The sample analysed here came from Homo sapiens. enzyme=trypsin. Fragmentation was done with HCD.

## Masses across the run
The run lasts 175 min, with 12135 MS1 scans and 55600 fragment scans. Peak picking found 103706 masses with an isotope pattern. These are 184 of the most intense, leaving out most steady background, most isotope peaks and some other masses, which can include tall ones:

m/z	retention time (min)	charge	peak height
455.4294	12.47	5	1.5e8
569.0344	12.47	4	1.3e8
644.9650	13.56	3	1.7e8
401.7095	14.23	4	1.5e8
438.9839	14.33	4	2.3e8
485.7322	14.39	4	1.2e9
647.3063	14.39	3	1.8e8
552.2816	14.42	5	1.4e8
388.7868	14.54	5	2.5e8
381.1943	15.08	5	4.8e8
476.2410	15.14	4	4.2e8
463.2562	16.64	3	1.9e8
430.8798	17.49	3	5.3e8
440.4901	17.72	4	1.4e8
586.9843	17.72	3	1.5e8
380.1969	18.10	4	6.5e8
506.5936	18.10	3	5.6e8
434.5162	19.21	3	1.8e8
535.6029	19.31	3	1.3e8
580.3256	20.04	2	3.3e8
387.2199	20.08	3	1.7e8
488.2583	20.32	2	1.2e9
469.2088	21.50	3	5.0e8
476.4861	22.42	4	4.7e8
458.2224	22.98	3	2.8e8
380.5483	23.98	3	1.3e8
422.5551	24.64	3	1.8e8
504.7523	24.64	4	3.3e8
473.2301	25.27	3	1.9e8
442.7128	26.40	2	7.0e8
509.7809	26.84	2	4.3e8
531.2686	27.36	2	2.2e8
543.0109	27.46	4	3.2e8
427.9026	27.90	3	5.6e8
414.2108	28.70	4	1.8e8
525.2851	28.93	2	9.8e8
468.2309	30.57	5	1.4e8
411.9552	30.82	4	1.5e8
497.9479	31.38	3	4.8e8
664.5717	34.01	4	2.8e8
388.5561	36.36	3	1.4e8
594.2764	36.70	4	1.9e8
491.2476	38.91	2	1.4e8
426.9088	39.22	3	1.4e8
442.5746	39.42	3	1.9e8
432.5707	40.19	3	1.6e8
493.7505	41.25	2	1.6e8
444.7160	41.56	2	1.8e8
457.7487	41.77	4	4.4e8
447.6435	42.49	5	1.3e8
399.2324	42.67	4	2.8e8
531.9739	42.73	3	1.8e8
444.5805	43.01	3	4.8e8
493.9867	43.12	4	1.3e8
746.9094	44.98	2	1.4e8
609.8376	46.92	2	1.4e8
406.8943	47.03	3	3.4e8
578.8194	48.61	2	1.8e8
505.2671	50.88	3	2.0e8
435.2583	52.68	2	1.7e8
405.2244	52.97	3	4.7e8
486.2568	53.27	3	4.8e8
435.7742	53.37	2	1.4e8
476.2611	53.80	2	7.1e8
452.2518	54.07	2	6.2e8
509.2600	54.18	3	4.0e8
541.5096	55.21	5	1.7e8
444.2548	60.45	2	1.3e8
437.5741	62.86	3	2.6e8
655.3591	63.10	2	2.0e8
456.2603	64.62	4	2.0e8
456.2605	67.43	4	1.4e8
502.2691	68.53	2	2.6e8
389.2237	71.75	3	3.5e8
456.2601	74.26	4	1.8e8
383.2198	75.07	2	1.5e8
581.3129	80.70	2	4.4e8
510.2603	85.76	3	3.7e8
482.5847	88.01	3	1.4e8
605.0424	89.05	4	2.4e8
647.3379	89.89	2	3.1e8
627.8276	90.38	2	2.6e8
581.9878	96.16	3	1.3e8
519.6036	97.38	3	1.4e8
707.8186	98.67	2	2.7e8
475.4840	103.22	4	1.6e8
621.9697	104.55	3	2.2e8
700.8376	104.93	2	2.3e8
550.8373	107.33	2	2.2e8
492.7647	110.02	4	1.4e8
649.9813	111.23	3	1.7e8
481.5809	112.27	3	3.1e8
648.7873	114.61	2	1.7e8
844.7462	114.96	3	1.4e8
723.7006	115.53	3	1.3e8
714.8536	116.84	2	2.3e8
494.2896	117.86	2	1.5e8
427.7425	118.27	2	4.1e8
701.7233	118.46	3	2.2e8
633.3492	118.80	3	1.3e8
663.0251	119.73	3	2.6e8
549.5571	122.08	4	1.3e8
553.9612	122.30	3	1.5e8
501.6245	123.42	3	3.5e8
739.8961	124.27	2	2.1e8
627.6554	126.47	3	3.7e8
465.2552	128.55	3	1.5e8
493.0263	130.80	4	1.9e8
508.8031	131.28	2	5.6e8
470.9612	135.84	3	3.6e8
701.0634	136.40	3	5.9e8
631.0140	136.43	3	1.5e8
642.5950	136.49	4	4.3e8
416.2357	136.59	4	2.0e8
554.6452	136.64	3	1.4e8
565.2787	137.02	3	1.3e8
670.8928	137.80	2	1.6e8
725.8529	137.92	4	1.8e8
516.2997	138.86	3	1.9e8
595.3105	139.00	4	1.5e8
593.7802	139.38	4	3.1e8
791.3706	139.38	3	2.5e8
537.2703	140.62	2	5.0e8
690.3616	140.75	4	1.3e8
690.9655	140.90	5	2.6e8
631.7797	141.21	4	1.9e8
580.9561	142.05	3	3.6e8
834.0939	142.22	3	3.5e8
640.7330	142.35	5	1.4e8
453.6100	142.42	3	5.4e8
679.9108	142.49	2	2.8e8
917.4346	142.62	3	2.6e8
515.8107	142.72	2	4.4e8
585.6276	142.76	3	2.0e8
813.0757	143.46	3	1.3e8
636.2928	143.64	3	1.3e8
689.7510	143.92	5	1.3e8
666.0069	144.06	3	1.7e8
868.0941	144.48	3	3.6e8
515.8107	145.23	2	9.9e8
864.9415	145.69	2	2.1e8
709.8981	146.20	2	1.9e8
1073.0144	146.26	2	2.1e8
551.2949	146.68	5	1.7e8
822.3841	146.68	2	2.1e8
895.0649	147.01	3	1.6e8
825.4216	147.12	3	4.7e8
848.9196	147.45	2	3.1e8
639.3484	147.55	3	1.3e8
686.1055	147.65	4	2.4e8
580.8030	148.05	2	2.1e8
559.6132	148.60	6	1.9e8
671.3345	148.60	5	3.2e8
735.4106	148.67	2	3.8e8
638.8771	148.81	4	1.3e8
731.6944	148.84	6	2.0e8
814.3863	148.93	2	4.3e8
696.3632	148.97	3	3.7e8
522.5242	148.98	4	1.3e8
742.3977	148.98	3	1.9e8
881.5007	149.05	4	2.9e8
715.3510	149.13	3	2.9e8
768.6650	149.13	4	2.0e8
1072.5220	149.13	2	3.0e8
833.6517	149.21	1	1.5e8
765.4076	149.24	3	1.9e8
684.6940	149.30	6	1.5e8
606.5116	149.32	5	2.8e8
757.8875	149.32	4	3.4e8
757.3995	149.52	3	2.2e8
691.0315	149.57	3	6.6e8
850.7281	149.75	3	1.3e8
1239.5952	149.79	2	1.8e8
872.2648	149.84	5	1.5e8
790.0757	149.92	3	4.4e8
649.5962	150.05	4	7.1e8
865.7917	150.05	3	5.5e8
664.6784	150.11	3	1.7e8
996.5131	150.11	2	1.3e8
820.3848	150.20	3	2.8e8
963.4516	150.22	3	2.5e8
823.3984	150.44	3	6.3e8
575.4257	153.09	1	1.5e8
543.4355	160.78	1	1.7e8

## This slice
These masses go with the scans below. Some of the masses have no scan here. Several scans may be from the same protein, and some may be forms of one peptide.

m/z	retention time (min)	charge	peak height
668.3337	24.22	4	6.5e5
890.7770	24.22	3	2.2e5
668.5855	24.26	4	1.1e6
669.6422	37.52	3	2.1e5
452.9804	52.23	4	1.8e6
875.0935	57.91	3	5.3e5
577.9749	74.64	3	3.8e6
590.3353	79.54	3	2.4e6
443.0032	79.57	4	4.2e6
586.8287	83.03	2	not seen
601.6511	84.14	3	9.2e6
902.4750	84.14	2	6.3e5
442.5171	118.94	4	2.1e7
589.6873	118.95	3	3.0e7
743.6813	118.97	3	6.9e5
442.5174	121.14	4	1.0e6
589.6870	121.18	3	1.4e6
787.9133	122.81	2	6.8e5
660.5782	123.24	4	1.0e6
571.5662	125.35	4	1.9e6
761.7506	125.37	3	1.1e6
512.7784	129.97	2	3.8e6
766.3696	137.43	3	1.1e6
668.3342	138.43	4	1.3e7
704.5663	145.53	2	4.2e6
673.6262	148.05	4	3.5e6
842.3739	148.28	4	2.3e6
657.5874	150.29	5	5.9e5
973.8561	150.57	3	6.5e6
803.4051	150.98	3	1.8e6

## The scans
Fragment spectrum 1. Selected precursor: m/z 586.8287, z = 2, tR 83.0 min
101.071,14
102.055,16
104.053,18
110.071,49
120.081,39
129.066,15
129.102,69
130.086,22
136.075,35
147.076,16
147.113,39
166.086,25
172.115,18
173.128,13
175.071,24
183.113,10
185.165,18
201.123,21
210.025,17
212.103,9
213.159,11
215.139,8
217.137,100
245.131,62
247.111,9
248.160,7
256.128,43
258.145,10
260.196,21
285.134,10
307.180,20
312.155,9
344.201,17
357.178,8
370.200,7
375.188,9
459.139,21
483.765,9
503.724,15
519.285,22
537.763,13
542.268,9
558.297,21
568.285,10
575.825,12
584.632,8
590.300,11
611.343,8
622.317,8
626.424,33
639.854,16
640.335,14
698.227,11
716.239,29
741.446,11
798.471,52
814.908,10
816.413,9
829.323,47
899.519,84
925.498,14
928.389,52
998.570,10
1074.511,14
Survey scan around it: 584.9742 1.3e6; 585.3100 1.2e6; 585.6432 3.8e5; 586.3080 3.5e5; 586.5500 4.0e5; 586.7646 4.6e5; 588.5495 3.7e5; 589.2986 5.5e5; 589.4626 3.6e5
Fragment assignments: 129.102 is y_1-H2O, 130.086 is y_1-NH3, 147.076 is a_2, 147.113 is y_1, 175.071 is b_2, 256.128 is b_3-H2O, 258.145 is internal VTG, 260.196 is y_2, 357.178 is b_4-H2O, 375.188 is b_4, 626.424 is y_6, 741.446 is y_7, 798.471 is y_8, 899.519 is y_9
Best match: SSVTGDGPLVIK
Match probability: 99%
From: PDZ domain-containing protein 2 (PDZD2, O15018)

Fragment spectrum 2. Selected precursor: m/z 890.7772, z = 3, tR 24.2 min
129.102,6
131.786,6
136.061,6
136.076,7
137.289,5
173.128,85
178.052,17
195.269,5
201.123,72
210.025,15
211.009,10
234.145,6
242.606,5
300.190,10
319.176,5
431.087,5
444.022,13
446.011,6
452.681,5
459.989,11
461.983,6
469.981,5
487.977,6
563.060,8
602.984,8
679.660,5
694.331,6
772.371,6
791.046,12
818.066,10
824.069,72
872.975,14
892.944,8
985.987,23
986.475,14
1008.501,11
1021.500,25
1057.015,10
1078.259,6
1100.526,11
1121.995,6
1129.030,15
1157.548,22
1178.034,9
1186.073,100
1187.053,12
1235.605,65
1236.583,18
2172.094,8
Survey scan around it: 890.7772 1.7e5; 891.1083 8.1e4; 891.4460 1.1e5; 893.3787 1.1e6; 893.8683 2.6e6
Fragment assignments: 129.102 is y_1-H2O, 173.128 is a_2, 201.123 is b_2, 234.145 is y_2, 300.190 is b_3, 791.046 is y_25³⁺, 824.069 is y_26³⁺, 892.944 is y_17²⁺, 985.987 is y_19²⁺, 1021.500 is y_20²⁺, 1057.015 is y_21²⁺, 1100.526 is y_22²⁺, 1129.030 is y_23²⁺, 1157.548 is y_24²⁺, 1186.073 is y_25²⁺, 1235.605 is y_26²⁺
Best match: TVVGGGSAAGEGEARPSTPQRQASNASK
Match probability: 90%
From: XK-related protein 4 (XKR4, Q5GH76)

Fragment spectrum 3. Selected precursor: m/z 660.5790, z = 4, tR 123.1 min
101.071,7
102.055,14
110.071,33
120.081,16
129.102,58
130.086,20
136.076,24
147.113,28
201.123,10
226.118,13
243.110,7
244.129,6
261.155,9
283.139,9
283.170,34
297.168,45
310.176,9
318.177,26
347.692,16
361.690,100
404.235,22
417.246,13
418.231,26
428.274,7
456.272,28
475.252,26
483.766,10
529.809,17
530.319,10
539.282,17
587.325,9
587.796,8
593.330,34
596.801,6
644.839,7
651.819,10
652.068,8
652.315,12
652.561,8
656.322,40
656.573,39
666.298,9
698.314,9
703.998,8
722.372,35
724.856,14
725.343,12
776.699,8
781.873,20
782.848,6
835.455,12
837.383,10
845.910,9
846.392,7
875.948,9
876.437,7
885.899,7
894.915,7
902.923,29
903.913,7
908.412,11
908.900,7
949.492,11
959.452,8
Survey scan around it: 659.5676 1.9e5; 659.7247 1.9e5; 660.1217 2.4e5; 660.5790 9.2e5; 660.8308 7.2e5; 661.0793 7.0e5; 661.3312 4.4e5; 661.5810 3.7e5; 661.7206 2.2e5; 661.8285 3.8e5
Fragment assignments: 101.071 is Q immonium, 102.055 is E immonium, 110.071 is H immonium, 129.102 is y_1-H2O, 130.086 is y_1-NH3, 147.113 is y_1, 243.110 is internal NQ, 244.129 is y_2-NH3, 261.155 is y_2, 297.168 is b_4²⁺, 318.177 is y_3, 361.690 is b_5²⁺, 417.246 is y_4, 418.231 is b_6²⁺, 428.274 is a_3, 456.272 is b_3, 475.252 is b_7²⁺, 529.809 is y_9²⁺, 539.282 is b_8²⁺, 587.325 is y_10²⁺, 587.796 is b_9-NH3²⁺, 593.330 is b_4, 644.839 is y_11²⁺, 656.322 is precursor-NH3⁴⁺, 656.573 is precursor-NH3⁴⁺ iso1, 666.298 is b_15³⁺, 703.998 is b_16³⁺, 722.372 is b_5, 724.856 is y_12²⁺, 781.873 is y_13²⁺, 835.455 is b_6, 837.383 is y_14-NH3²⁺, 845.910 is y_14²⁺, 902.923 is y_15²⁺, 949.492 is b_7
Best match: RWLHEINQNC[Carbamidomethyl]DDVC[Carbamidomethyl]RILVGNK
Match probability: 99%
From: Ras-related protein Rab-35 (RAB35, Q15286)

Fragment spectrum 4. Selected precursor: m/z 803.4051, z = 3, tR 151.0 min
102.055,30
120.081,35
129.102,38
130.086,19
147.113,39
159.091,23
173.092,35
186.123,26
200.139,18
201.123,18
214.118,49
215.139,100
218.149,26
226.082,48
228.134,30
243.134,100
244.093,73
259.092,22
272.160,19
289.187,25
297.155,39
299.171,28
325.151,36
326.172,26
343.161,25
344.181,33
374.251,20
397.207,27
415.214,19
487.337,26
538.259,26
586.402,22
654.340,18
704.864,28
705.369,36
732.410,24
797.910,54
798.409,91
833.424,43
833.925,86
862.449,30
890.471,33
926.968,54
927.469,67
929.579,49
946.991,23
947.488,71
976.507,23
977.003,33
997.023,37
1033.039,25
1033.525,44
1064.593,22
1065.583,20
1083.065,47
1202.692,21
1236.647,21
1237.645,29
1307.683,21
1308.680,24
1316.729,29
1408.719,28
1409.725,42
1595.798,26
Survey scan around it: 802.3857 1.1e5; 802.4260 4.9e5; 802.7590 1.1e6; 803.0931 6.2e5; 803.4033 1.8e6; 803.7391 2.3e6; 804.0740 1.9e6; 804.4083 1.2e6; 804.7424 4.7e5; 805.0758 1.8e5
Fragment assignments: 102.055 is a_1, 120.081 is F immonium, 129.102 is y_1-H2O, 130.086 is y_1-NH3, 147.113 is y_1, 200.139 is y_2-H2O, 201.123 is y_2-NH3, 218.149 is y_2, 226.082 is b_2-H2O, 244.093 is b_2, 325.151 is b_3-H2O, 326.172 is internal ITE-H2O, 343.161 is b_3, 344.181 is internal ITE, 374.251 is y_3, 487.337 is y_4, 538.259 is b_5-H2O, 586.402 is y_5, 732.410 is y_12²⁺, 862.449 is y_14²⁺, 926.968 is y_15²⁺, 927.469 is y_15²⁺ iso1, 929.579 is y_8, 976.507 is y_16²⁺, 977.003 is y_16²⁺ iso1, 1033.525 is y_17²⁺, 1083.065 is y_18²⁺, 1202.692 is y_10, 1316.729 is y_11
Best match: ENVNVEEMFNC[Carbamidomethyl]ITELVLRAK
Match probability: 99%
From: Ras-related protein Rab-35 (RAB35, Q15286)

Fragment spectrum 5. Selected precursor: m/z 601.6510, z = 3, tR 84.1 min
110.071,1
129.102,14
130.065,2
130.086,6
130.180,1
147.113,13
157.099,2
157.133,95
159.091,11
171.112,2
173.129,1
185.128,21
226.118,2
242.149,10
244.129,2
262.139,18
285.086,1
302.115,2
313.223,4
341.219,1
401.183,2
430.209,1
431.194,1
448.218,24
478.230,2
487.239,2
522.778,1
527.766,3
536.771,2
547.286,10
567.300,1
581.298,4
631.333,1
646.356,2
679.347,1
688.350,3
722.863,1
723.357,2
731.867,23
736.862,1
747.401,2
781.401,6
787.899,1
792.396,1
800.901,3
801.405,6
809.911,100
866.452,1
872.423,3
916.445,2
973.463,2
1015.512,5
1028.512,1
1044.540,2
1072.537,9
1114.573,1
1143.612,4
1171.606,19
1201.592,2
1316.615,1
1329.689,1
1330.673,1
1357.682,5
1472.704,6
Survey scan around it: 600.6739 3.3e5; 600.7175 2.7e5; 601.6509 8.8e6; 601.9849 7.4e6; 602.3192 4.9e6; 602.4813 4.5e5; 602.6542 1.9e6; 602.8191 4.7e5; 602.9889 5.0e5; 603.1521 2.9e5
Fragment assignments: 129.102 is y_1-H2O, 130.086 is y_1-NH3, 147.113 is y_1, 157.099 is internal GV, 157.133 is a_2, 159.091 is W immonium, 171.112 is internal IG, 185.128 is b_2, 242.149 is b_3, 244.129 is y_2-H2O, 262.139 is y_2, 302.115 is internal WD, 313.223 is a_4, 341.219 is b_4, 401.183 is internal VWD, 430.209 is y_3-H2O, 431.194 is y_3-NH3, 448.218 is y_3, 547.286 is y_4, 567.300 is y_9²⁺, 631.333 is y_10²⁺, 646.356 is y_5, 679.347 is y_11-H2O²⁺, 688.350 is y_11²⁺, 722.863 is y_12-H2O²⁺, 723.357 is y_12-NH3²⁺, 731.867 is y_12²⁺, 747.401 is y_6, 781.401 is y_13²⁺, 800.901 is y_14-H2O²⁺, 801.405 is y_14-NH3²⁺, 809.911 is y_14²⁺, 866.452 is y_15²⁺, 1357.682 is y_11-H2O
Best match: AIGVSNQRETTVVWDK
Match probability: 99%
From: Glycerol kinase (GK, P32189) (or a close relative)

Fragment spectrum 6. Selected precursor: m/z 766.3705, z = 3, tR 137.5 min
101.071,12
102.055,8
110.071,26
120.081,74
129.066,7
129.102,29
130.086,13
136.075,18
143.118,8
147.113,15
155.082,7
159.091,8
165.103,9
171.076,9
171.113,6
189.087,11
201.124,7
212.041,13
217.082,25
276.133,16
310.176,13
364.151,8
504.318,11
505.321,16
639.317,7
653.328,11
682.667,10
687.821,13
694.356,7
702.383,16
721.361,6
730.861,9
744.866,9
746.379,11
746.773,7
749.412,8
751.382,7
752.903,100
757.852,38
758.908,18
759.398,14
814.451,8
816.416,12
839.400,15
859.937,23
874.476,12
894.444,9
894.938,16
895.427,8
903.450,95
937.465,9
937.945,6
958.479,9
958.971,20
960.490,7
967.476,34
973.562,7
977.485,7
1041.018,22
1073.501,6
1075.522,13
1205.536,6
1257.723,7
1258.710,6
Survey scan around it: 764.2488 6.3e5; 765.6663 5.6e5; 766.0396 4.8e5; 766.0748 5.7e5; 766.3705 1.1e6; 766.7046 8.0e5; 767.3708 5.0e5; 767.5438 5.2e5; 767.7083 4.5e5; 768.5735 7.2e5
Fragment assignments: 101.071 is Q immonium, 102.055 is E immonium, 120.081 is F immonium, 129.102 is y_1-H2O, 130.086 is y_1-NH3, 147.113 is y_1, 159.091 is W immonium, 189.087 is a_2, 217.082 is b_2, 276.133 is internal FQ, 364.151 is b_3, 758.908 is y_12²⁺, 816.416 is y_13²⁺, 859.937 is y_14²⁺, 894.444 is y_15-H2O²⁺, 894.938 is y_15-NH3²⁺, 903.450 is y_15²⁺, 958.479 is y_16-H2O²⁺, 958.971 is y_16-NH3²⁺, 967.476 is y_16²⁺, 1041.018 is y_17²⁺
Best match: TDFQSSDC[Carbamidomethyl]LAREEVGRIWK
Match probability: 90%
From: PDZ domain-containing protein 2 (PDZD2, O15018)

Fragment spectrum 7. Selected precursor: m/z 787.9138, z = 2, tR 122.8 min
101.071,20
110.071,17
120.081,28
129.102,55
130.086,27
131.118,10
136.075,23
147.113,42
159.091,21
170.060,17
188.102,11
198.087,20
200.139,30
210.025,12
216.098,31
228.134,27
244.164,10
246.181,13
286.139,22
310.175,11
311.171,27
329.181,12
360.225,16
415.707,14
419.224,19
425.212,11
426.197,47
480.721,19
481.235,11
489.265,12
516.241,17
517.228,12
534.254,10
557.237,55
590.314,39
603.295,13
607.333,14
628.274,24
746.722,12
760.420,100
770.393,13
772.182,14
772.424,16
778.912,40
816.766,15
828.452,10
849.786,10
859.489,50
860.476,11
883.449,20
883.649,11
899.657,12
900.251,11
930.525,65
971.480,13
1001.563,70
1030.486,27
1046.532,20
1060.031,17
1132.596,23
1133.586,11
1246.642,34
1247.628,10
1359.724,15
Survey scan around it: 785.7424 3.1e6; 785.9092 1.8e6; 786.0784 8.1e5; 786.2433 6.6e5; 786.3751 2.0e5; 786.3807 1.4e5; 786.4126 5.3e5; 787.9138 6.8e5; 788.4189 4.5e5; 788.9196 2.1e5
Fragment assignments: 101.071 is a_1, 129.102 is y_1-H2O, 130.086 is y_1-NH3, 147.113 is y_1, 188.102 is a_2, 198.087 is b_2-H2O, 200.139 is internal LN-CO, 216.098 is b_2, 228.134 is internal LN, 246.181 is y_2, 311.171 is b_3-H2O, 329.181 is b_3, 360.225 is y_3, 425.212 is b_4-H2O, 426.197 is b_4-NH3, 489.265 is y_4, 557.237 is b_5-NH3, 590.314 is y_5, 628.274 is b_6-NH3, 760.420 is y_7, 778.912 is precursor-H2O²⁺, 859.489 is y_8, 930.525 is y_9, 1001.563 is y_10, 1132.596 is y_11, 1246.642 is y_12, 1359.724 is y_13
Best match: QSLNMAAVGITENVK
Match probability: 99%
From: Guanine nucleotide exchange factor DBS (MCF2L, O15068)

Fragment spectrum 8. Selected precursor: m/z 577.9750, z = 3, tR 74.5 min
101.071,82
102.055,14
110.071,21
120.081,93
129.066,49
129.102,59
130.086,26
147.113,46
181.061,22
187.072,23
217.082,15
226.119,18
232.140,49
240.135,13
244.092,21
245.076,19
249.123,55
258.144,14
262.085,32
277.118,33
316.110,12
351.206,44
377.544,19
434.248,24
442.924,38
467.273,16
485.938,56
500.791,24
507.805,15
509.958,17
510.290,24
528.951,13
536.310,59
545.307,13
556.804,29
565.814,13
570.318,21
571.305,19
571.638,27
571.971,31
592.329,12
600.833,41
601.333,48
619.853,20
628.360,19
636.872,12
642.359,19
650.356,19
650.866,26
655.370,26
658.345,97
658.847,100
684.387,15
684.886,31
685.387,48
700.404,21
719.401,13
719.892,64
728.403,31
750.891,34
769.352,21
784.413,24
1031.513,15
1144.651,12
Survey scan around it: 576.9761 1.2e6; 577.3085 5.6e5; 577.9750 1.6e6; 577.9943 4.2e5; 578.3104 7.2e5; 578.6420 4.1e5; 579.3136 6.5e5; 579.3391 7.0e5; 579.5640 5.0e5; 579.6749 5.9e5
Fragment assignments: 102.055 is E immonium, 120.081 is F immonium, 232.140 is y_2, 249.123 is a_2, 277.118 is b_2, 351.206 is y_6²⁺, 442.924 is y_12³⁺, 485.938 is y_13³⁺, 528.951 is y_14³⁺, 545.307 is y_5, 570.318 is y_10-NH3²⁺, 571.971 is precursor-H2O³⁺, 619.853 is y_11-NH3²⁺, 628.360 is y_11²⁺, 655.370 is y_12-NH3²⁺, 719.401 is y_13-H2O²⁺, 719.892 is y_13-NH3²⁺, 728.403 is y_13²⁺, 750.891 is b_13²⁺, 784.413 is y_14-NH3²⁺, 1031.513 is b_9
Best match: FEEAVIARDRALEGR
Match probability: 90%
From: Trafficking protein particle complex subunit 5 (TRAPPC5, Q8IUR0)

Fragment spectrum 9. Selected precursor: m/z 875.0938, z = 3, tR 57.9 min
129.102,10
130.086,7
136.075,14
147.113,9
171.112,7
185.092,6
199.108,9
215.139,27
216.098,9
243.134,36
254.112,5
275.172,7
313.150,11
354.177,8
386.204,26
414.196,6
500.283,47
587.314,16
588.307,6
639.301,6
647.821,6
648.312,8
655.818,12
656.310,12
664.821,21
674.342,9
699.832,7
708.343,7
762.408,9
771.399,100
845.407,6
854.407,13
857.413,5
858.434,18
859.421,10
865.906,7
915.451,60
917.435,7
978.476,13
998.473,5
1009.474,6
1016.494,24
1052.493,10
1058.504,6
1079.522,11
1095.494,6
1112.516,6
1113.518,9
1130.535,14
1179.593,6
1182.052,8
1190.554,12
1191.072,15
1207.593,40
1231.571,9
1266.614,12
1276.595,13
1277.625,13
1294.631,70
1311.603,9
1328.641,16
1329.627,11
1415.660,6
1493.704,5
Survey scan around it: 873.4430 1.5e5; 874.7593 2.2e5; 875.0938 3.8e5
Fragment assignments: 129.102 is y_1-H2O, 130.086 is y_1-NH3, 136.075 is Y immonium, 147.113 is y_1, 171.112 is internal PT-CO, 185.092 is internal SP, 199.108 is internal PT, 215.139 is a_2, 216.098 is internal QS, 243.134 is b_2, 275.172 is y_2, 313.150 is internal QSP, 354.177 is internal PQQ, 386.204 is y_7²⁺, 414.196 is internal TQSP, 500.283 is y_4, 587.314 is y_5, 588.307 is b_5-H2O, 639.301 is b_11-NH3²⁺, 647.821 is b_11²⁺, 655.818 is y_13-H2O²⁺, 656.310 is y_13-NH3²⁺, 664.821 is y_13²⁺, 674.342 is y_6, 699.832 is y_14-NH3²⁺, 708.343 is y_14²⁺, 762.408 is b_6, 771.399 is y_7, 845.407 is b_15-H2O²⁺, 854.407 is b_15²⁺, 858.434 is y_8, 915.451 is y_9, 917.435 is b_17-H2O²⁺, 978.476 is b_8, 998.473 is y_10-H2O, 1009.474 is b_19-H2O²⁺, 1016.494 is y_10, 1058.504 is y_20²⁺, 1079.522 is b_9, 1112.516 is y_11-H2O, 1113.518 is y_11-NH3, 1130.535 is y_11, 1179.593 is a_10, 1182.052 is y_22-NH3²⁺, 1190.554 is y_22²⁺, 1207.593 is b_10, 1231.571 is y_12, 1276.595 is b_11-H2O, 1277.625 is b_11-NH3, 1294.631 is b_11, 1311.603 is y_13-NH3, 1328.641 is y_13, 1415.660 is y_14
Best match: LEYTVRTDTQSPTNTGSPSSPQQK with an M+1 precursor
Match probability: 99%
From: PDZ domain-containing protein 2 (PDZD2, O15018)

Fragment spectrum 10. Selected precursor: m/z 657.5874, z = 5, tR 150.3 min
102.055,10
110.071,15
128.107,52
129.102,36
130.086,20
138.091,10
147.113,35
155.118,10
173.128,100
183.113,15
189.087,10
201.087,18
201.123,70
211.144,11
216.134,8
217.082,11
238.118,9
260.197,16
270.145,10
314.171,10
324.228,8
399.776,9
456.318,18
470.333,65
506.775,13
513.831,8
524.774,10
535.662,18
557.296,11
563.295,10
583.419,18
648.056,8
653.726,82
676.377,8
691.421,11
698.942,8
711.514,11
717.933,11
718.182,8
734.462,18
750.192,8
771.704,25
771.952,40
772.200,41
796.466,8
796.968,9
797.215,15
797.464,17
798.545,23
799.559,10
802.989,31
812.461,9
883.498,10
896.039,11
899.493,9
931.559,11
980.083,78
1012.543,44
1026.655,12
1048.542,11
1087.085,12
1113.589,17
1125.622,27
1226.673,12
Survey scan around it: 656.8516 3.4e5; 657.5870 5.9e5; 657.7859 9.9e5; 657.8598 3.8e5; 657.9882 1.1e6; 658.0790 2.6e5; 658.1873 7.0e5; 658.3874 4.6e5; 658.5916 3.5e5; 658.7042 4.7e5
Fragment assignments: 102.055 is E immonium, 110.071 is H immonium, 129.102 is y_1-H2O, 130.086 is y_1-NH3, 147.113 is y_1, 173.128 is a_2, 183.113 is b_2-H2O, 189.087 is internal TS, 201.087 is internal AE, 201.123 is b_2, 211.144 is internal LP, 216.134 is internal SK, 217.082 is internal SE, 260.197 is y_2, 270.145 is b_3-H2O, 314.171 is internal LAE, 324.228 is internal IPL, 399.776 is y_7²⁺, 456.318 is y_8²⁺, 470.333 is y_4, 513.831 is y_9²⁺, 535.662 is y_15³⁺, 563.295 is internal PASVHA, 583.419 is y_5, 653.726 is y_19³⁺, 691.421 is y_20³⁺, 698.942 is y_13²⁺, 711.514 is y_6, 734.462 is y_14²⁺, 798.545 is y_7, 802.989 is y_15²⁺, 896.039 is y_17²⁺, 899.493 is b_8, 931.559 is y_18²⁺, 980.083 is y_19²⁺, 1026.655 is y_9
Best match: VTSEVNRLLAELPASVHALTGVDLSKIPLIK
Match probability: 99%
From: Flotillin-2 (FLOT2, Q14254)

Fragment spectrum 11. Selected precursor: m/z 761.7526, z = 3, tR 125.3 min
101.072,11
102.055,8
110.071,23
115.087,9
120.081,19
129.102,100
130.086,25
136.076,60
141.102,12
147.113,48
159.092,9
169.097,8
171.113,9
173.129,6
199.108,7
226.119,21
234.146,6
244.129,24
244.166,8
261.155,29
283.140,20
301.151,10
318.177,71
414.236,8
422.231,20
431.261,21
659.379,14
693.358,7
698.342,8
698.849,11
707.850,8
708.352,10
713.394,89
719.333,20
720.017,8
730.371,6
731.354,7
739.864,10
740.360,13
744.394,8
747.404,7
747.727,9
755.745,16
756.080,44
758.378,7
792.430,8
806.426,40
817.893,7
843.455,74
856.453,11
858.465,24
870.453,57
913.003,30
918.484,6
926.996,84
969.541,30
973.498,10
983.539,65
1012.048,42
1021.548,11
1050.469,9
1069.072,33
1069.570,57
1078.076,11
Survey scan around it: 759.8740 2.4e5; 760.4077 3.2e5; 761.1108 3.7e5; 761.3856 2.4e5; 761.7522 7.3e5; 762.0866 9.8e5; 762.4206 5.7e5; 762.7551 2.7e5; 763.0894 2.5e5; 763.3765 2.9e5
Fragment assignments: 101.072 is Q immonium, 102.055 is E immonium, 129.102 is y_1-H2O, 130.086 is y_1-NH3, 147.113 is y_1, 171.113 is internal VA, 226.119 is b_3-H2O, 244.129 is b_3, 261.155 is y_2, 301.151 is y_3-NH3, 318.177 is y_3, 414.236 is b_5, 431.261 is y_4, 713.394 is b_14²⁺, 755.745 is precursor-H2O³⁺, 756.080 is precursor-NH3³⁺, 806.426 is b_16²⁺, 858.465 is y_8, 870.453 is b_17²⁺, 918.484 is b_18-NH3²⁺, 926.996 is b_18²⁺, 973.498 is y_9, 983.539 is b_19²⁺, 1012.048 is b_20²⁺, 1069.072 is b_21²⁺, 1069.570 is b_21²⁺ iso1
Best match: SGVAVERARALSLDGEQLIGNK
Match probability: 90%
From: Guanine nucleotide exchange factor DBS (MCF2L, O15068)

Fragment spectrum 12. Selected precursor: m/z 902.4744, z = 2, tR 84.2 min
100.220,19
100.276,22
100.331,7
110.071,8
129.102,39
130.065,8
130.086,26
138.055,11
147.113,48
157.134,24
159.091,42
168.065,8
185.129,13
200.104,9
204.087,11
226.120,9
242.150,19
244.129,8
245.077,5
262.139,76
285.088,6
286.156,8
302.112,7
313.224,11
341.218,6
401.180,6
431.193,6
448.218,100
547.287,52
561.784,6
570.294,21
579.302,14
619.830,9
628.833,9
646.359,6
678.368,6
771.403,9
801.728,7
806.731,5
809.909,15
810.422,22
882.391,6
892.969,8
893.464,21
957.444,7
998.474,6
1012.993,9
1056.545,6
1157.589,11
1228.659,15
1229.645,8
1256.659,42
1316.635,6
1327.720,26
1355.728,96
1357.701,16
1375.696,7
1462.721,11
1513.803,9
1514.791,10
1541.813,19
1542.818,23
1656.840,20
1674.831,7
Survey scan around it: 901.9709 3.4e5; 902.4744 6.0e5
Fragment assignments: 129.102 is y_1-H2O, 130.086 is y_1-NH3, 147.113 is y_1, 157.134 is a_2, 159.091 is W immonium, 185.129 is b_2, 242.150 is b_3, 244.129 is y_2-H2O, 262.139 is y_2, 286.156 is internal VW, 302.112 is internal WD, 313.224 is a_4, 341.218 is b_4, 401.180 is internal VWD, 431.193 is y_3-NH3, 448.218 is y_3, 547.287 is y_4, 570.294 is b_11-H2O²⁺, 579.302 is b_11²⁺, 619.830 is b_12-H2O²⁺, 628.833 is b_12²⁺, 646.359 is y_5, 678.368 is b_13²⁺, 771.403 is b_14²⁺, 809.909 is y_14²⁺, 892.969 is precursor-H2O²⁺, 893.464 is precursor-NH3²⁺, 1056.545 is b_10, 1157.589 is b_11, 1228.659 is a_12, 1256.659 is b_12, 1355.728 is b_13, 1375.696 is y_11, 1462.721 is y_12, 1513.803 is a_14, 1541.813 is b_14, 1542.818 is b_14 iso1, 1656.840 is b_15
Best match: AIGVSNQRETTVVWDK with an M+1 precursor
Match probability: 99%
From: Glycerol kinase (GK, P32189) (or a close relative)

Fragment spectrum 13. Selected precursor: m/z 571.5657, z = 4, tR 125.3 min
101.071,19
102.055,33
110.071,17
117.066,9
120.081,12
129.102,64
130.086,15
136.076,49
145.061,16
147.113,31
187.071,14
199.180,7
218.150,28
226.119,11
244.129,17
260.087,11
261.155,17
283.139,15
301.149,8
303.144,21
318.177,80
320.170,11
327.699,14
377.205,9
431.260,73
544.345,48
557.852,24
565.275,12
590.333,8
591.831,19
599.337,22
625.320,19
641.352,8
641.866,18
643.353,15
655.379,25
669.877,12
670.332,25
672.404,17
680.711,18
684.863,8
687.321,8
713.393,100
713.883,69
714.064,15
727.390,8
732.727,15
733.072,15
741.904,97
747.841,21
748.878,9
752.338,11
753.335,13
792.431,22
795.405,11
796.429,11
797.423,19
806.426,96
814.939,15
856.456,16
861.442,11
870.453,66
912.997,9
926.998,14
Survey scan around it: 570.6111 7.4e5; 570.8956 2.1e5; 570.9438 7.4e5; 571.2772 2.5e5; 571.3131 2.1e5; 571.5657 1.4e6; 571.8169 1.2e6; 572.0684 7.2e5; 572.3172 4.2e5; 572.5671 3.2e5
The same neutral mass as scan 11, at another charge and at about the same time. Recurring here: that scan's b_14²⁺, b_16²⁺, b_17²⁺, b_18²⁺, y_1, y_2, y_3 and y_4.
Fragment assignments: 101.071 is Q immonium, 102.055 is E immonium, 117.066 is a_2, 129.102 is y_1-H2O, 130.086 is y_1-NH3, 145.061 is b_2, 147.113 is y_1, 187.071 is internal GE, 226.119 is b_3-H2O, 244.129 is b_3, 261.155 is y_2, 301.149 is y_3-NH3, 318.177 is y_3, 431.260 is y_4, 544.345 is y_5, 590.333 is b_12-H2O²⁺, 599.337 is b_12²⁺, 655.379 is y_6-NH3, 672.404 is y_6, 680.711 is y_19³⁺, 713.393 is b_14²⁺, 741.904 is b_15²⁺, 797.423 is b_16-H2O²⁺, 806.426 is b_16²⁺, 861.442 is b_17-H2O²⁺, 870.453 is b_17²⁺, 926.998 is b_18²⁺
Best match: SGVAVERARALSLDGEQLIGNK
Match probability: 99%
From: Guanine nucleotide exchange factor DBS (MCF2L, O15068)

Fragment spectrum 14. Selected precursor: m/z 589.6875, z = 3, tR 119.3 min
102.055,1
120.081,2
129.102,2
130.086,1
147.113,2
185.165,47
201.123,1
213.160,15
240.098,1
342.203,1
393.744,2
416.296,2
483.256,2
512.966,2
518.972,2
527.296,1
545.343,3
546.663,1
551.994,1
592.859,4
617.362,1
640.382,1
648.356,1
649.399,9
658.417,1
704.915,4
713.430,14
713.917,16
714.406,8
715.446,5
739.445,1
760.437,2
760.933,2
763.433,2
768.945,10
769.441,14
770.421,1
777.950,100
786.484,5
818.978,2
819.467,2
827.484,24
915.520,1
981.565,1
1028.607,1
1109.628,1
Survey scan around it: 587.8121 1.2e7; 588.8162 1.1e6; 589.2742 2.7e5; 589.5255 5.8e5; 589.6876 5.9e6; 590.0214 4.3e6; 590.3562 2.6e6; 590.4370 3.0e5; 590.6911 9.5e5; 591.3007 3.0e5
Fragment assignments: 102.055 is E immonium, 129.102 is y_1-H2O, 130.086 is y_1-NH3, 147.113 is y_1, 185.165 is a_2, 213.160 is b_2, 342.203 is b_3, 393.744 is y_7²⁺, 416.296 is y_3, 518.972 is y_13³⁺, 527.296 is internal EQLR, 545.343 is y_4, 551.994 is y_14³⁺, 592.859 is y_10²⁺, 649.399 is y_11²⁺, 658.417 is y_5, 704.915 is y_12-NH3²⁺, 713.430 is y_12²⁺, 715.446 is y_6, 739.445 is b_6, 768.945 is y_13-H2O²⁺, 769.441 is y_13-NH3²⁺, 777.950 is y_13²⁺, 786.484 is y_7, 818.978 is y_14-NH3²⁺, 827.484 is y_14²⁺, 915.520 is y_8, 981.565 is b_8, 1028.607 is y_9, 1109.628 is b_10
Best match: LVEQLRIEAGIERIK
Match probability: 99%
From: Guanine nucleotide-binding protein G(I)/G(S)/G(O) subunit gamma-7 (GNG7, O60262)

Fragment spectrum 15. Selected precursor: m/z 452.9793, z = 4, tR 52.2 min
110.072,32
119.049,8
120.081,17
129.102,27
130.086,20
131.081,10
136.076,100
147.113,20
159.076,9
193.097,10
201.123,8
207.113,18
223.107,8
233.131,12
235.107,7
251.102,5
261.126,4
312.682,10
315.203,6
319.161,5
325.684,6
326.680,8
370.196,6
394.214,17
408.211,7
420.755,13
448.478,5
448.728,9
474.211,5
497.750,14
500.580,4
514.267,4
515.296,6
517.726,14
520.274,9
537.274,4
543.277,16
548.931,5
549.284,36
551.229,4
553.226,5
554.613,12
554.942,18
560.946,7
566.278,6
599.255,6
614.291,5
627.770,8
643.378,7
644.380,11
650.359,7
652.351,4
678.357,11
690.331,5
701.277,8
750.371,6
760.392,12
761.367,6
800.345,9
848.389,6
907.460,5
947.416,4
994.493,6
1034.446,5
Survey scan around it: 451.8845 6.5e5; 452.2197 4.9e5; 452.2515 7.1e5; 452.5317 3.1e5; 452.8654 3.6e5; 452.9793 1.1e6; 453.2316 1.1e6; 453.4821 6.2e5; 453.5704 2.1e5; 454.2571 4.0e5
Fragment assignments: 110.072 is H immonium, 120.081 is F immonium, 129.102 is y_1-H2O, 130.086 is y_1-NH3, 136.076 is Y immonium, 147.113 is y_1, 207.113 is internal SF-CO, 223.107 is a_2, 235.107 is internal SF, 251.102 is b_2, 319.161 is y_3, 408.211 is b_7²⁺, 448.478 is precursor-H2O⁴⁺, 448.728 is precursor-NH3⁴⁺, 497.750 is y_9²⁺, 520.274 is y_14³⁺, 549.284 is y_15³⁺, 554.942 is b_15³⁺, 566.278 is y_10²⁺, 650.359 is a_6, 678.357 is b_6, 760.392 is y_7, 907.460 is y_8, 994.493 is y_9
Best match: YSSRALHSFGIRDGDK
Match probability: 99%
From: Tubulin-specific chaperone cofactor E-like protein (TBCEL, Q5QJ74)

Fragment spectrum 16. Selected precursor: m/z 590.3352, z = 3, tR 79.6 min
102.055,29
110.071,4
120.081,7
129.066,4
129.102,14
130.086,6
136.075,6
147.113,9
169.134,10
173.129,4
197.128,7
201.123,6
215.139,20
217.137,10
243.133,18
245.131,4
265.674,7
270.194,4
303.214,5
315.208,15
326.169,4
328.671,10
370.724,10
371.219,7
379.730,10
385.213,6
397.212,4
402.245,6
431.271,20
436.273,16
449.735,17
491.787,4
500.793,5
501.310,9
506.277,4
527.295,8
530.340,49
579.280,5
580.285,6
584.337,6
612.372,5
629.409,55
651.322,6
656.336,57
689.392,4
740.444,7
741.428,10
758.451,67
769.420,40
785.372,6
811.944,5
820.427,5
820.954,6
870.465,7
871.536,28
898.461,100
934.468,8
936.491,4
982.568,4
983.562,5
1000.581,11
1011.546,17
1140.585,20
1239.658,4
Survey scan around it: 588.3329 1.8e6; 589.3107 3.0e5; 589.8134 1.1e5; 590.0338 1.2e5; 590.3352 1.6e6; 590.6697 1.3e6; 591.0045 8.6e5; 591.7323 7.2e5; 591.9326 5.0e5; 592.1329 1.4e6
Fragment assignments: 102.055 is E immonium, 129.102 is y_1-H2O, 130.086 is y_1-NH3, 147.113 is y_1, 215.139 is internal EI-CO, 243.133 is internal EI, 265.674 is y_4²⁺, 270.194 is b_2, 303.214 is y_2, 315.208 is y_5²⁺, 328.671 is b_5²⁺, 370.724 is y_6-H2O²⁺, 371.219 is y_6-NH3²⁺, 379.730 is y_6²⁺, 385.213 is b_6²⁺, 431.271 is y_3, 436.273 is y_7²⁺, 449.735 is b_7²⁺, 491.787 is y_8-H2O²⁺, 500.793 is y_8²⁺, 506.277 is b_8²⁺, 527.295 is b_4, 530.340 is y_4, 584.337 is precursor-H2O³⁺, 629.409 is y_5, 656.336 is b_5, 740.444 is y_6-H2O, 741.428 is y_6-NH3, 758.451 is y_6, 769.420 is b_6, 811.944 is b_13²⁺, 870.465 is a_7, 871.536 is y_7, 898.461 is b_7, 982.568 is y_8-H2O, 1000.581 is y_8, 1011.546 is b_8, 1140.585 is b_9, 1239.658 is b_10
Best match: IRQEEIEIEVVQRK
Match probability: 99%
From: Flotillin-2 (FLOT2, Q14254)

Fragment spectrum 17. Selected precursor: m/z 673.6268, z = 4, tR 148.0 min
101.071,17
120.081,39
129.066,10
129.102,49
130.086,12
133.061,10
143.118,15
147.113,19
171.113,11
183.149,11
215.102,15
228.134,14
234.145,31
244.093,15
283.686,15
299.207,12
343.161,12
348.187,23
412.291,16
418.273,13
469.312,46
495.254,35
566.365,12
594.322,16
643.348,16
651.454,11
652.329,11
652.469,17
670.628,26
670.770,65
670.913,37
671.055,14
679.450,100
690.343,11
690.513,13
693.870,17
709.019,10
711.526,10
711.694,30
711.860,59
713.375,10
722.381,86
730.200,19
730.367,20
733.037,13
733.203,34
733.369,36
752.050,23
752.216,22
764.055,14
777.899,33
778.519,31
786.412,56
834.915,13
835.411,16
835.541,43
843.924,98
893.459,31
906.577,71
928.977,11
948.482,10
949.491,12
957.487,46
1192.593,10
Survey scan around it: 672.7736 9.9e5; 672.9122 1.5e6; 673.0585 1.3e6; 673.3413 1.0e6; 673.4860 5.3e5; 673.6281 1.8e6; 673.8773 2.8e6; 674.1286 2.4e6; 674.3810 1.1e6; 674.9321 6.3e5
Fragment assignments: 101.071 is Q immonium, 120.081 is F immonium, 129.066 is internal GA, 129.102 is y_1-H2O, 130.086 is y_1-NH3, 143.118 is internal AV-CO, 147.113 is y_1, 171.113 is internal AV, 215.102 is internal VD, 228.134 is internal VGA, 234.145 is y_2, 244.093 is internal DQ, 283.686 is b_6²⁺, 299.207 is b_3, 343.161 is internal VDQ, 348.187 is y_3, 412.291 is b_4, 418.273 is b_9²⁺, 469.312 is b_5, 495.254 is y_4, 566.365 is b_6, 594.322 is y_5, 643.348 is y_11²⁺, 651.454 is a_7, 679.450 is b_7, 693.870 is y_12²⁺, 713.375 is y_13-H2O²⁺, 722.381 is y_13²⁺, 777.899 is y_14-NH3²⁺, 778.519 is b_8, 786.412 is y_14²⁺, 834.915 is y_15-H2O²⁺, 835.411 is y_15-NH3²⁺, 835.541 is b_9, 843.924 is y_15²⁺, 893.459 is y_16²⁺, 906.577 is b_10, 928.977 is y_17²⁺, 948.482 is y_18-H2O²⁺, 957.487 is y_18²⁺
Best match: KAVLGPLVGAVDQGTSSTRFLVFNSK
Match probability: 99%
From: Glycerol kinase (GK, P32189)

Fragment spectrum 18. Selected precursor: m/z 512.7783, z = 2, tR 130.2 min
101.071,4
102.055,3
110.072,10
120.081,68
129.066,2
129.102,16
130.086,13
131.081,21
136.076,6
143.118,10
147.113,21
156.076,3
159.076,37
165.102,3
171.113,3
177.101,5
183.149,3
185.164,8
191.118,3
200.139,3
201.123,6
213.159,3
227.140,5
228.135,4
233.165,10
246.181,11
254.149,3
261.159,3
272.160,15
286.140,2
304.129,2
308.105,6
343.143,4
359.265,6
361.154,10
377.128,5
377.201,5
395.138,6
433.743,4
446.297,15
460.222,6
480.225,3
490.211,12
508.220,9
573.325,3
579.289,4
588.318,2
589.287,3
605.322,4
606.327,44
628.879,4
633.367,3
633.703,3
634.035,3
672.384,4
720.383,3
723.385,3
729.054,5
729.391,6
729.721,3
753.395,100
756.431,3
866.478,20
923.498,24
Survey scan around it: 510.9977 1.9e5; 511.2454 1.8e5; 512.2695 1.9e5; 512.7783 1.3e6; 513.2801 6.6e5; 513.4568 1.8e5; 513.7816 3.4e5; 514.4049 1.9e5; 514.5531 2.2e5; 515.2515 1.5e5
Fragment assignments: 120.081 is F immonium, 129.102 is y_1-H2O, 130.086 is y_1-NH3, 131.081 is a_2, 143.118 is internal GL-CO, 147.113 is y_1, 159.076 is b_2, 171.113 is internal GL, 185.164 is internal LV-CO, 201.123 is internal SL, 213.159 is internal LV, 233.165 is internal LF-CO, 246.181 is y_2, 254.149 is b_3-H2O, 261.159 is internal LF, 272.160 is b_3, 308.105 is internal FC[Carbamidomethyl], 343.143 is internal C[Carbamidomethyl]SL-H2O, 359.265 is y_3, 361.154 is internal C[Carbamidomethyl]SL, 377.128 is internal FC[Carbamidomethyl]S-H2O, 377.201 is y_6²⁺, 395.138 is internal FC[Carbamidomethyl]S, 433.743 is y_7²⁺, 446.297 is y_4, 460.222 is internal C[Carbamidomethyl]SLV, 508.220 is internal LFC[Carbamidomethyl]S, 588.318 is y_5-H2O, 606.327 is y_5, 753.395 is y_6, 866.478 is y_7, 923.498 is y_8
Best match: TGLFC[Carbamidomethyl]SLVK
Match probability: 99%
From: Diacylglycerol kinase beta (DGKB, Q9Y6T7)

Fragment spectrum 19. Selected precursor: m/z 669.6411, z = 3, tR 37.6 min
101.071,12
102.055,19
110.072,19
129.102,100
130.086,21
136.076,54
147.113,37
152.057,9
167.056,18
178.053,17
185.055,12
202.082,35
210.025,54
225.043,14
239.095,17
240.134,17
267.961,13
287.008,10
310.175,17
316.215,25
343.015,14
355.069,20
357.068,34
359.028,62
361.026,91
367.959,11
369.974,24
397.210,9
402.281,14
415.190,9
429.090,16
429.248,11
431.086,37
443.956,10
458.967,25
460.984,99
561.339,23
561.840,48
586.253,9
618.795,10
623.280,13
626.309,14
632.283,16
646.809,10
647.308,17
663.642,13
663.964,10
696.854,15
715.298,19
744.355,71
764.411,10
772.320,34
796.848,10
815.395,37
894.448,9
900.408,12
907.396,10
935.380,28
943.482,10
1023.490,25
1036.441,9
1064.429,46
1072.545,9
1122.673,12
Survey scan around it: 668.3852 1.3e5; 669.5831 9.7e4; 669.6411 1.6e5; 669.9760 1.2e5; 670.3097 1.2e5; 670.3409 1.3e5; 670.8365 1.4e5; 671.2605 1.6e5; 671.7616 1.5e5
Fragment assignments: 102.055 is E immonium, 129.102 is y_1-H2O, 130.086 is y_1-NH3, 136.076 is Y immonium, 147.113 is y_1, 310.175 is y_2, 397.210 is y_3, 415.190 is b_3, 586.253 is b_5, 623.280 is b_11-H2O²⁺, 632.283 is b_11²⁺, 646.809 is y_11²⁺, 647.308 is y_5, 663.642 is precursor-H2O³⁺, 663.964 is precursor-NH3³⁺, 715.298 is b_6, 744.355 is y_6, 772.320 is b_7, 796.848 is b_14-H2O²⁺, 815.395 is y_7, 935.380 is b_8, 943.482 is y_8, 1064.429 is b_9, 1072.545 is y_9
Best match: REENGEGYEKAPSYSYK
Match probability: 99%
From: Guanine nucleotide exchange factor DBS (MCF2L, O15068)

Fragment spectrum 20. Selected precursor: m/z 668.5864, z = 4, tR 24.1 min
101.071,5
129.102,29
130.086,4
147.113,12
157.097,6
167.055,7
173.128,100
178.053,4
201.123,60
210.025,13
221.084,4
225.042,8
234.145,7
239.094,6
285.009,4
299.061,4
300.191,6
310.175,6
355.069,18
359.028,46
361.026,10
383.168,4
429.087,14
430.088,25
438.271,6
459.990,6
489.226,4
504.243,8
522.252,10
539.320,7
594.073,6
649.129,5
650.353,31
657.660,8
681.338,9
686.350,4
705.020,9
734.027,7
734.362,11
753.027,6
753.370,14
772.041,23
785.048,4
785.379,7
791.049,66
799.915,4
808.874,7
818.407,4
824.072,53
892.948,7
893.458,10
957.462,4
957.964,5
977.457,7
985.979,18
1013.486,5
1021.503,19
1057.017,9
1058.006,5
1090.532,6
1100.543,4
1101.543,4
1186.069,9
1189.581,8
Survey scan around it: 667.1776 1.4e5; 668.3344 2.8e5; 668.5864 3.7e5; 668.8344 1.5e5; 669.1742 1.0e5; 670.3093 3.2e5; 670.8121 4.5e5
Fragment assignments: 101.071 is Q immonium, 129.102 is y_1-H2O, 130.086 is y_1-NH3, 147.113 is y_1, 157.097 is internal VG, 173.128 is a_2, 201.123 is b_2, 234.145 is y_2, 300.191 is b_3, 489.226 is y_5-NH3, 657.660 is y_19³⁺, 681.338 is y_20³⁺, 686.350 is y_13²⁺, 705.020 is y_21³⁺, 734.027 is y_22³⁺, 734.362 is y_22³⁺ iso1, 753.027 is y_23³⁺, 772.041 is y_24³⁺, 791.049 is y_25³⁺, 799.915 is y_15²⁺, 824.072 is y_26³⁺, 892.948 is y_17²⁺, 985.979 is y_19²⁺, 1021.503 is y_20²⁺, 1057.017 is y_21²⁺, 1100.543 is y_22²⁺, 1186.069 is y_25²⁺
Best match: TVVGGGSAAGEGEARPSTPQRQASNASK with an M+1 precursor
Match probability: 99%
From: XK-related protein 4 (XKR4, Q5GH76)

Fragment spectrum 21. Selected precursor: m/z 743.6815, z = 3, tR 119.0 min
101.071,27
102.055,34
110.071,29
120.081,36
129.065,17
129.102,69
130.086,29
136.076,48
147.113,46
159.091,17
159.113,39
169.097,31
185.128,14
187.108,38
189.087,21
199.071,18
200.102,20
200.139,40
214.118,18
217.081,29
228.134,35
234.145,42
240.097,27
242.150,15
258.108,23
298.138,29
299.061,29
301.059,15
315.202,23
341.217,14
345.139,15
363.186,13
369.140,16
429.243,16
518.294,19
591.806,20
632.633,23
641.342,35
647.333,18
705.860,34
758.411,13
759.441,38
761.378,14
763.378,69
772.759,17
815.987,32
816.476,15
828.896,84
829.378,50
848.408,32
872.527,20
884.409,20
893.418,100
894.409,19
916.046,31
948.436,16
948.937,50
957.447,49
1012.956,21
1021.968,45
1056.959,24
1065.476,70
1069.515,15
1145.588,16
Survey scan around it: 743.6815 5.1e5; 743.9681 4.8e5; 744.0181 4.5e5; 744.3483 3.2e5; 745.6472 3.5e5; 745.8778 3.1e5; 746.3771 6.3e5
Fragment assignments: 101.071 is Q immonium, 102.055 is E immonium, 129.102 is y_1-H2O, 130.086 is y_1-NH3, 136.076 is Y immonium, 147.113 is y_1, 159.113 is a_2, 169.097 is b_2-H2O, 185.128 is internal IA, 187.108 is b_2, 189.087 is internal ST, 199.071 is internal SE-H2O, 217.081 is internal SE, 234.145 is y_2, 240.097 is internal EQ-H2O, 258.108 is internal EQ, 298.138 is b_3-H2O, 345.139 is internal SEQ, 363.186 is y_3, 591.806 is y_10²⁺, 641.342 is y_11²⁺, 705.860 is y_12²⁺, 763.378 is y_13²⁺, 828.896 is y_14²⁺, 884.409 is y_15-H2O²⁺, 893.418 is y_15²⁺, 948.436 is y_16-H2O²⁺, 948.937 is y_16-NH3²⁺, 957.447 is y_16²⁺, 1012.956 is y_17-H2O²⁺, 1021.968 is y_17²⁺, 1056.959 is y_18-NH3²⁺, 1065.476 is y_18²⁺, 1069.515 is y_9
Best match: VSEQEMDEVIARSTYQESK
Match probability: 99%
From: PDZ domain-containing protein 2 (PDZD2, O15018)

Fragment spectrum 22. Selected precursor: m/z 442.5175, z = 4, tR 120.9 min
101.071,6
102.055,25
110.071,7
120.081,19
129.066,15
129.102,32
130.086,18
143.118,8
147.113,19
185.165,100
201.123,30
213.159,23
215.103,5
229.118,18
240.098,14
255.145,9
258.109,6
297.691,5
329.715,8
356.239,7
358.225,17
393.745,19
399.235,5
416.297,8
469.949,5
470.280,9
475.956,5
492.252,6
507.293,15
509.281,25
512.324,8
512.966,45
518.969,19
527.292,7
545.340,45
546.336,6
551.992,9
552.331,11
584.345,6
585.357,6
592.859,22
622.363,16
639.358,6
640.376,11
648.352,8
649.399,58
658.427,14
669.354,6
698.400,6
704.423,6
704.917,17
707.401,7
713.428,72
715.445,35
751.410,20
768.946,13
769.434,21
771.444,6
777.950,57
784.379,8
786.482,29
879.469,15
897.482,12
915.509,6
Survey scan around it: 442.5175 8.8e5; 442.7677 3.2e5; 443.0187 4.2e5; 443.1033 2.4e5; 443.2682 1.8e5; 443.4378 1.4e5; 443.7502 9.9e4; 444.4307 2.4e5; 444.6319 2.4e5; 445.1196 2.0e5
Same neutral mass as scan 14, at another charge, but 2 min later. Shared peaks include scan 14's y_7, y_7²⁺, y_10²⁺, y_11²⁺, y_12²⁺, y_13²⁺, y_13³⁺ and y_14³⁺.
Fragment assignments: 101.071 is Q immonium, 102.055 is E immonium, 129.066 is internal AG, 129.102 is y_1-H2O, 130.086 is y_1-NH3, 147.113 is y_1, 185.165 is a_2, 201.123 is internal VE-CO, 213.159 is b_2, 229.118 is internal VE, 240.098 is internal EQ-H2O, 258.109 is internal EQ, 329.715 is y_5²⁺, 358.225 is y_6²⁺, 393.745 is y_7²⁺, 399.235 is internal RIE, 416.297 is y_3, 475.956 is y_12³⁺, 518.969 is y_13³⁺, 527.292 is internal EQLR, 545.340 is y_4, 551.992 is y_14³⁺, 552.331 is y_14³⁺ iso1, 584.345 is y_10-NH3²⁺, 592.859 is y_10²⁺, 649.399 is y_11²⁺, 658.427 is y_5, 704.423 is y_12-H2O²⁺, 704.917 is y_12-NH3²⁺, 713.428 is y_12²⁺, 715.445 is y_6, 768.946 is y_13-H2O²⁺, 769.434 is y_13-NH3²⁺, 777.950 is y_13²⁺, 786.482 is y_7
Best match: LVEQLRIEAGIERIK
Match probability: 99%
From: Guanine nucleotide-binding protein G(I)/G(S)/G(O) subunit gamma-7 (GNG7, O60262)

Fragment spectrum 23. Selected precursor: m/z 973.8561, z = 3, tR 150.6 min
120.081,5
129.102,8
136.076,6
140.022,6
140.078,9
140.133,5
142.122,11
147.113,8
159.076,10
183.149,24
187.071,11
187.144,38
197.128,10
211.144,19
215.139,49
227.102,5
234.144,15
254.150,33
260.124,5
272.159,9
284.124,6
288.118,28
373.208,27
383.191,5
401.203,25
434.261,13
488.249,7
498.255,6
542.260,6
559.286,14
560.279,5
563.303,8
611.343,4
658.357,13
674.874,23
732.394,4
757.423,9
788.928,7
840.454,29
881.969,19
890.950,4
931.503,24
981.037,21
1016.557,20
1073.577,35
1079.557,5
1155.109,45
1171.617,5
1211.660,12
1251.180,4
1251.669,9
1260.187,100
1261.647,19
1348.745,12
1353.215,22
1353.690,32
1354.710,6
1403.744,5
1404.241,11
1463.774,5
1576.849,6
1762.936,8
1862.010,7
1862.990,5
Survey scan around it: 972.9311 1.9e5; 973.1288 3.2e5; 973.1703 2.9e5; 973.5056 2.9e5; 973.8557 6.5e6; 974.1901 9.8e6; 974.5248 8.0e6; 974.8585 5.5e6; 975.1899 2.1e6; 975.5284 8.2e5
Fragment assignments: 129.102 is y_1-H2O, 136.076 is Y immonium, 147.113 is y_1, 159.076 is internal TG, 183.149 is internal PL-CO, 187.071 is internal GE, 187.144 is a_2, 197.128 is b_2-H2O, 211.144 is internal PL, 215.139 is b_2, 227.102 is internal EP, 234.144 is y_2, 254.150 is b_3-H2O, 272.159 is b_3, 284.124 is internal GEP, 288.118 is internal TGE, 373.208 is y_7-H2O²⁺, 383.191 is b_4-H2O, 401.203 is b_4, 434.261 is y_4, 488.249 is internal PLYN, 498.255 is b_5, 559.286 is internal PLYNA, 563.303 is y_5, 611.343 is b_6, 658.357 is internal PLYNAV, 674.874 is y_12²⁺, 732.394 is y_13²⁺, 788.928 is y_14²⁺, 881.969 is y_15²⁺, 931.503 is y_16²⁺, 981.037 is y_17²⁺, 1016.557 is y_18²⁺, 1073.577 is y_19²⁺, 1079.557 is y_10, 1155.109 is y_20²⁺, 1211.660 is y_21²⁺, 1251.180 is y_22-H2O²⁺, 1251.669 is y_22-NH3²⁺, 1260.187 is y_22²⁺, 1348.745 is y_12, 1353.215 is y_24²⁺, 1403.744 is y_25²⁺, 1404.241 is y_25²⁺ iso1, 1463.774 is y_13, 1576.849 is y_14, 1762.936 is y_15, 1862.010 is y_16
Best match: ITGEPLYNAVVWLDLRTQSTVESLSK
Match probability: 99%
From: Glycerol kinase (GK, P32189) (or a close relative)

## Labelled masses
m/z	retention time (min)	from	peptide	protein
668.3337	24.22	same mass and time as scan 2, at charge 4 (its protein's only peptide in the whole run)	TVVGGGSAAGEGEARPSTPQRQASNASK	XKR4 (rests on one peptide)
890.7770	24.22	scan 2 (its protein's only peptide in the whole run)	TVVGGGSAAGEGEARPSTPQRQASNASK	XKR4 (rests on one peptide)
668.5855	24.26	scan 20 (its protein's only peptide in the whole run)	TVVGGGSAAGEGEARPSTPQRQASNASK with an M+1 precursor	XKR4 (rests on one peptide)
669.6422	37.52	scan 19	REENGEGYEKAPSYSYK	MCF2L
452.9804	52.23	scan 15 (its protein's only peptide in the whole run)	YSSRALHSFGIRDGDK	TBCEL (rests on one peptide)
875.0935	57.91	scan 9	LEYTVRTDTQSPTNTGSPSSPQQK with an M+1 precursor	PDZD2
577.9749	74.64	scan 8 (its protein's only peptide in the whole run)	FEEAVIARDRALEGR	TRAPPC5 (rests on one peptide)
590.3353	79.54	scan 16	IRQEEIEIEVVQRK	FLOT2
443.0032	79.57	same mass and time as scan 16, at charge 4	IRQEEIEIEVVQRK	FLOT2
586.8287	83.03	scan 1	SSVTGDGPLVIK	PDZD2
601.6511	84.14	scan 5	AIGVSNQRETTVVWDK	GK (or a close relative)
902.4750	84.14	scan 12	AIGVSNQRETTVVWDK with an M+1 precursor	GK (or a close relative)
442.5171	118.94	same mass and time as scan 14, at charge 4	LVEQLRIEAGIERIK	GNG7
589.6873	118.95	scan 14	LVEQLRIEAGIERIK	GNG7
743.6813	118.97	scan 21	VSEQEMDEVIARSTYQESK	PDZD2
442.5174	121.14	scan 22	LVEQLRIEAGIERIK	GNG7
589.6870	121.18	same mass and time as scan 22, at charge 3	LVEQLRIEAGIERIK	GNG7
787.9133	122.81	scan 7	QSLNMAAVGITENVK	MCF2L
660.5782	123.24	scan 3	RWLHEINQNC[Carbamidomethyl]DDVC[Carbamidomethyl]RILVGNK	RAB35
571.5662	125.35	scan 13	SGVAVERARALSLDGEQLIGNK	MCF2L
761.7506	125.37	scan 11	SGVAVERARALSLDGEQLIGNK	MCF2L
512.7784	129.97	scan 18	TGLFC[Carbamidomethyl]SLVK	DGKB
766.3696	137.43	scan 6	TDFQSSDC[Carbamidomethyl]LAREEVGRIWK	PDZD2
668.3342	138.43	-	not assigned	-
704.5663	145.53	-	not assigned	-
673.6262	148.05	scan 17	KAVLGPLVGAVDQGTSSTRFLVFNSK	GK
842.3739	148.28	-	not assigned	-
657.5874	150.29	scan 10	VTSEVNRLLAELPASVHALTGVDLSKIPLIK	FLOT2
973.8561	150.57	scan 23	ITGEPLYNAVVWLDLRTQSTVESLSK	GK (or a close relative)
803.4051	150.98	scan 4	ENVNVEEMFNC[Carbamidomethyl]ITELVLRAK	RAB35

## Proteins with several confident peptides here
- Scans 1, 6, 9 and 21: 4 peptides of PDZ domain-containing protein 2 (PDZD2, O15018). These scans cover residues 316-334, 818-836, 1087-1110 and 2769-2780 of its 2839 residues.
- Scans 3 and 4: 2 peptides of Ras-related protein Rab-35 (RAB35, Q15286). These scans cover residues 101-121 and 153-172 of its 201 residues.
- Scans 5, 12, 17 and 23: 3 peptides of Glycerol kinase (GK, P32189). These scans cover residues 6-31 and 87-128 of its 559 residues. 2 of the peptides could also come from a close relative.
- Scans 7, 11, 13 and 19: 3 peptides of Guanine nucleotide exchange factor DBS (MCF2L, O15068). These scans cover residues 401-422 and 875-906 of its 1137 residues.
- Scans 10 and 16: 2 peptides of Flotillin-2 (FLOT2, Q14254). These scans cover residues 252-265 and 391-421 of its 428 residues.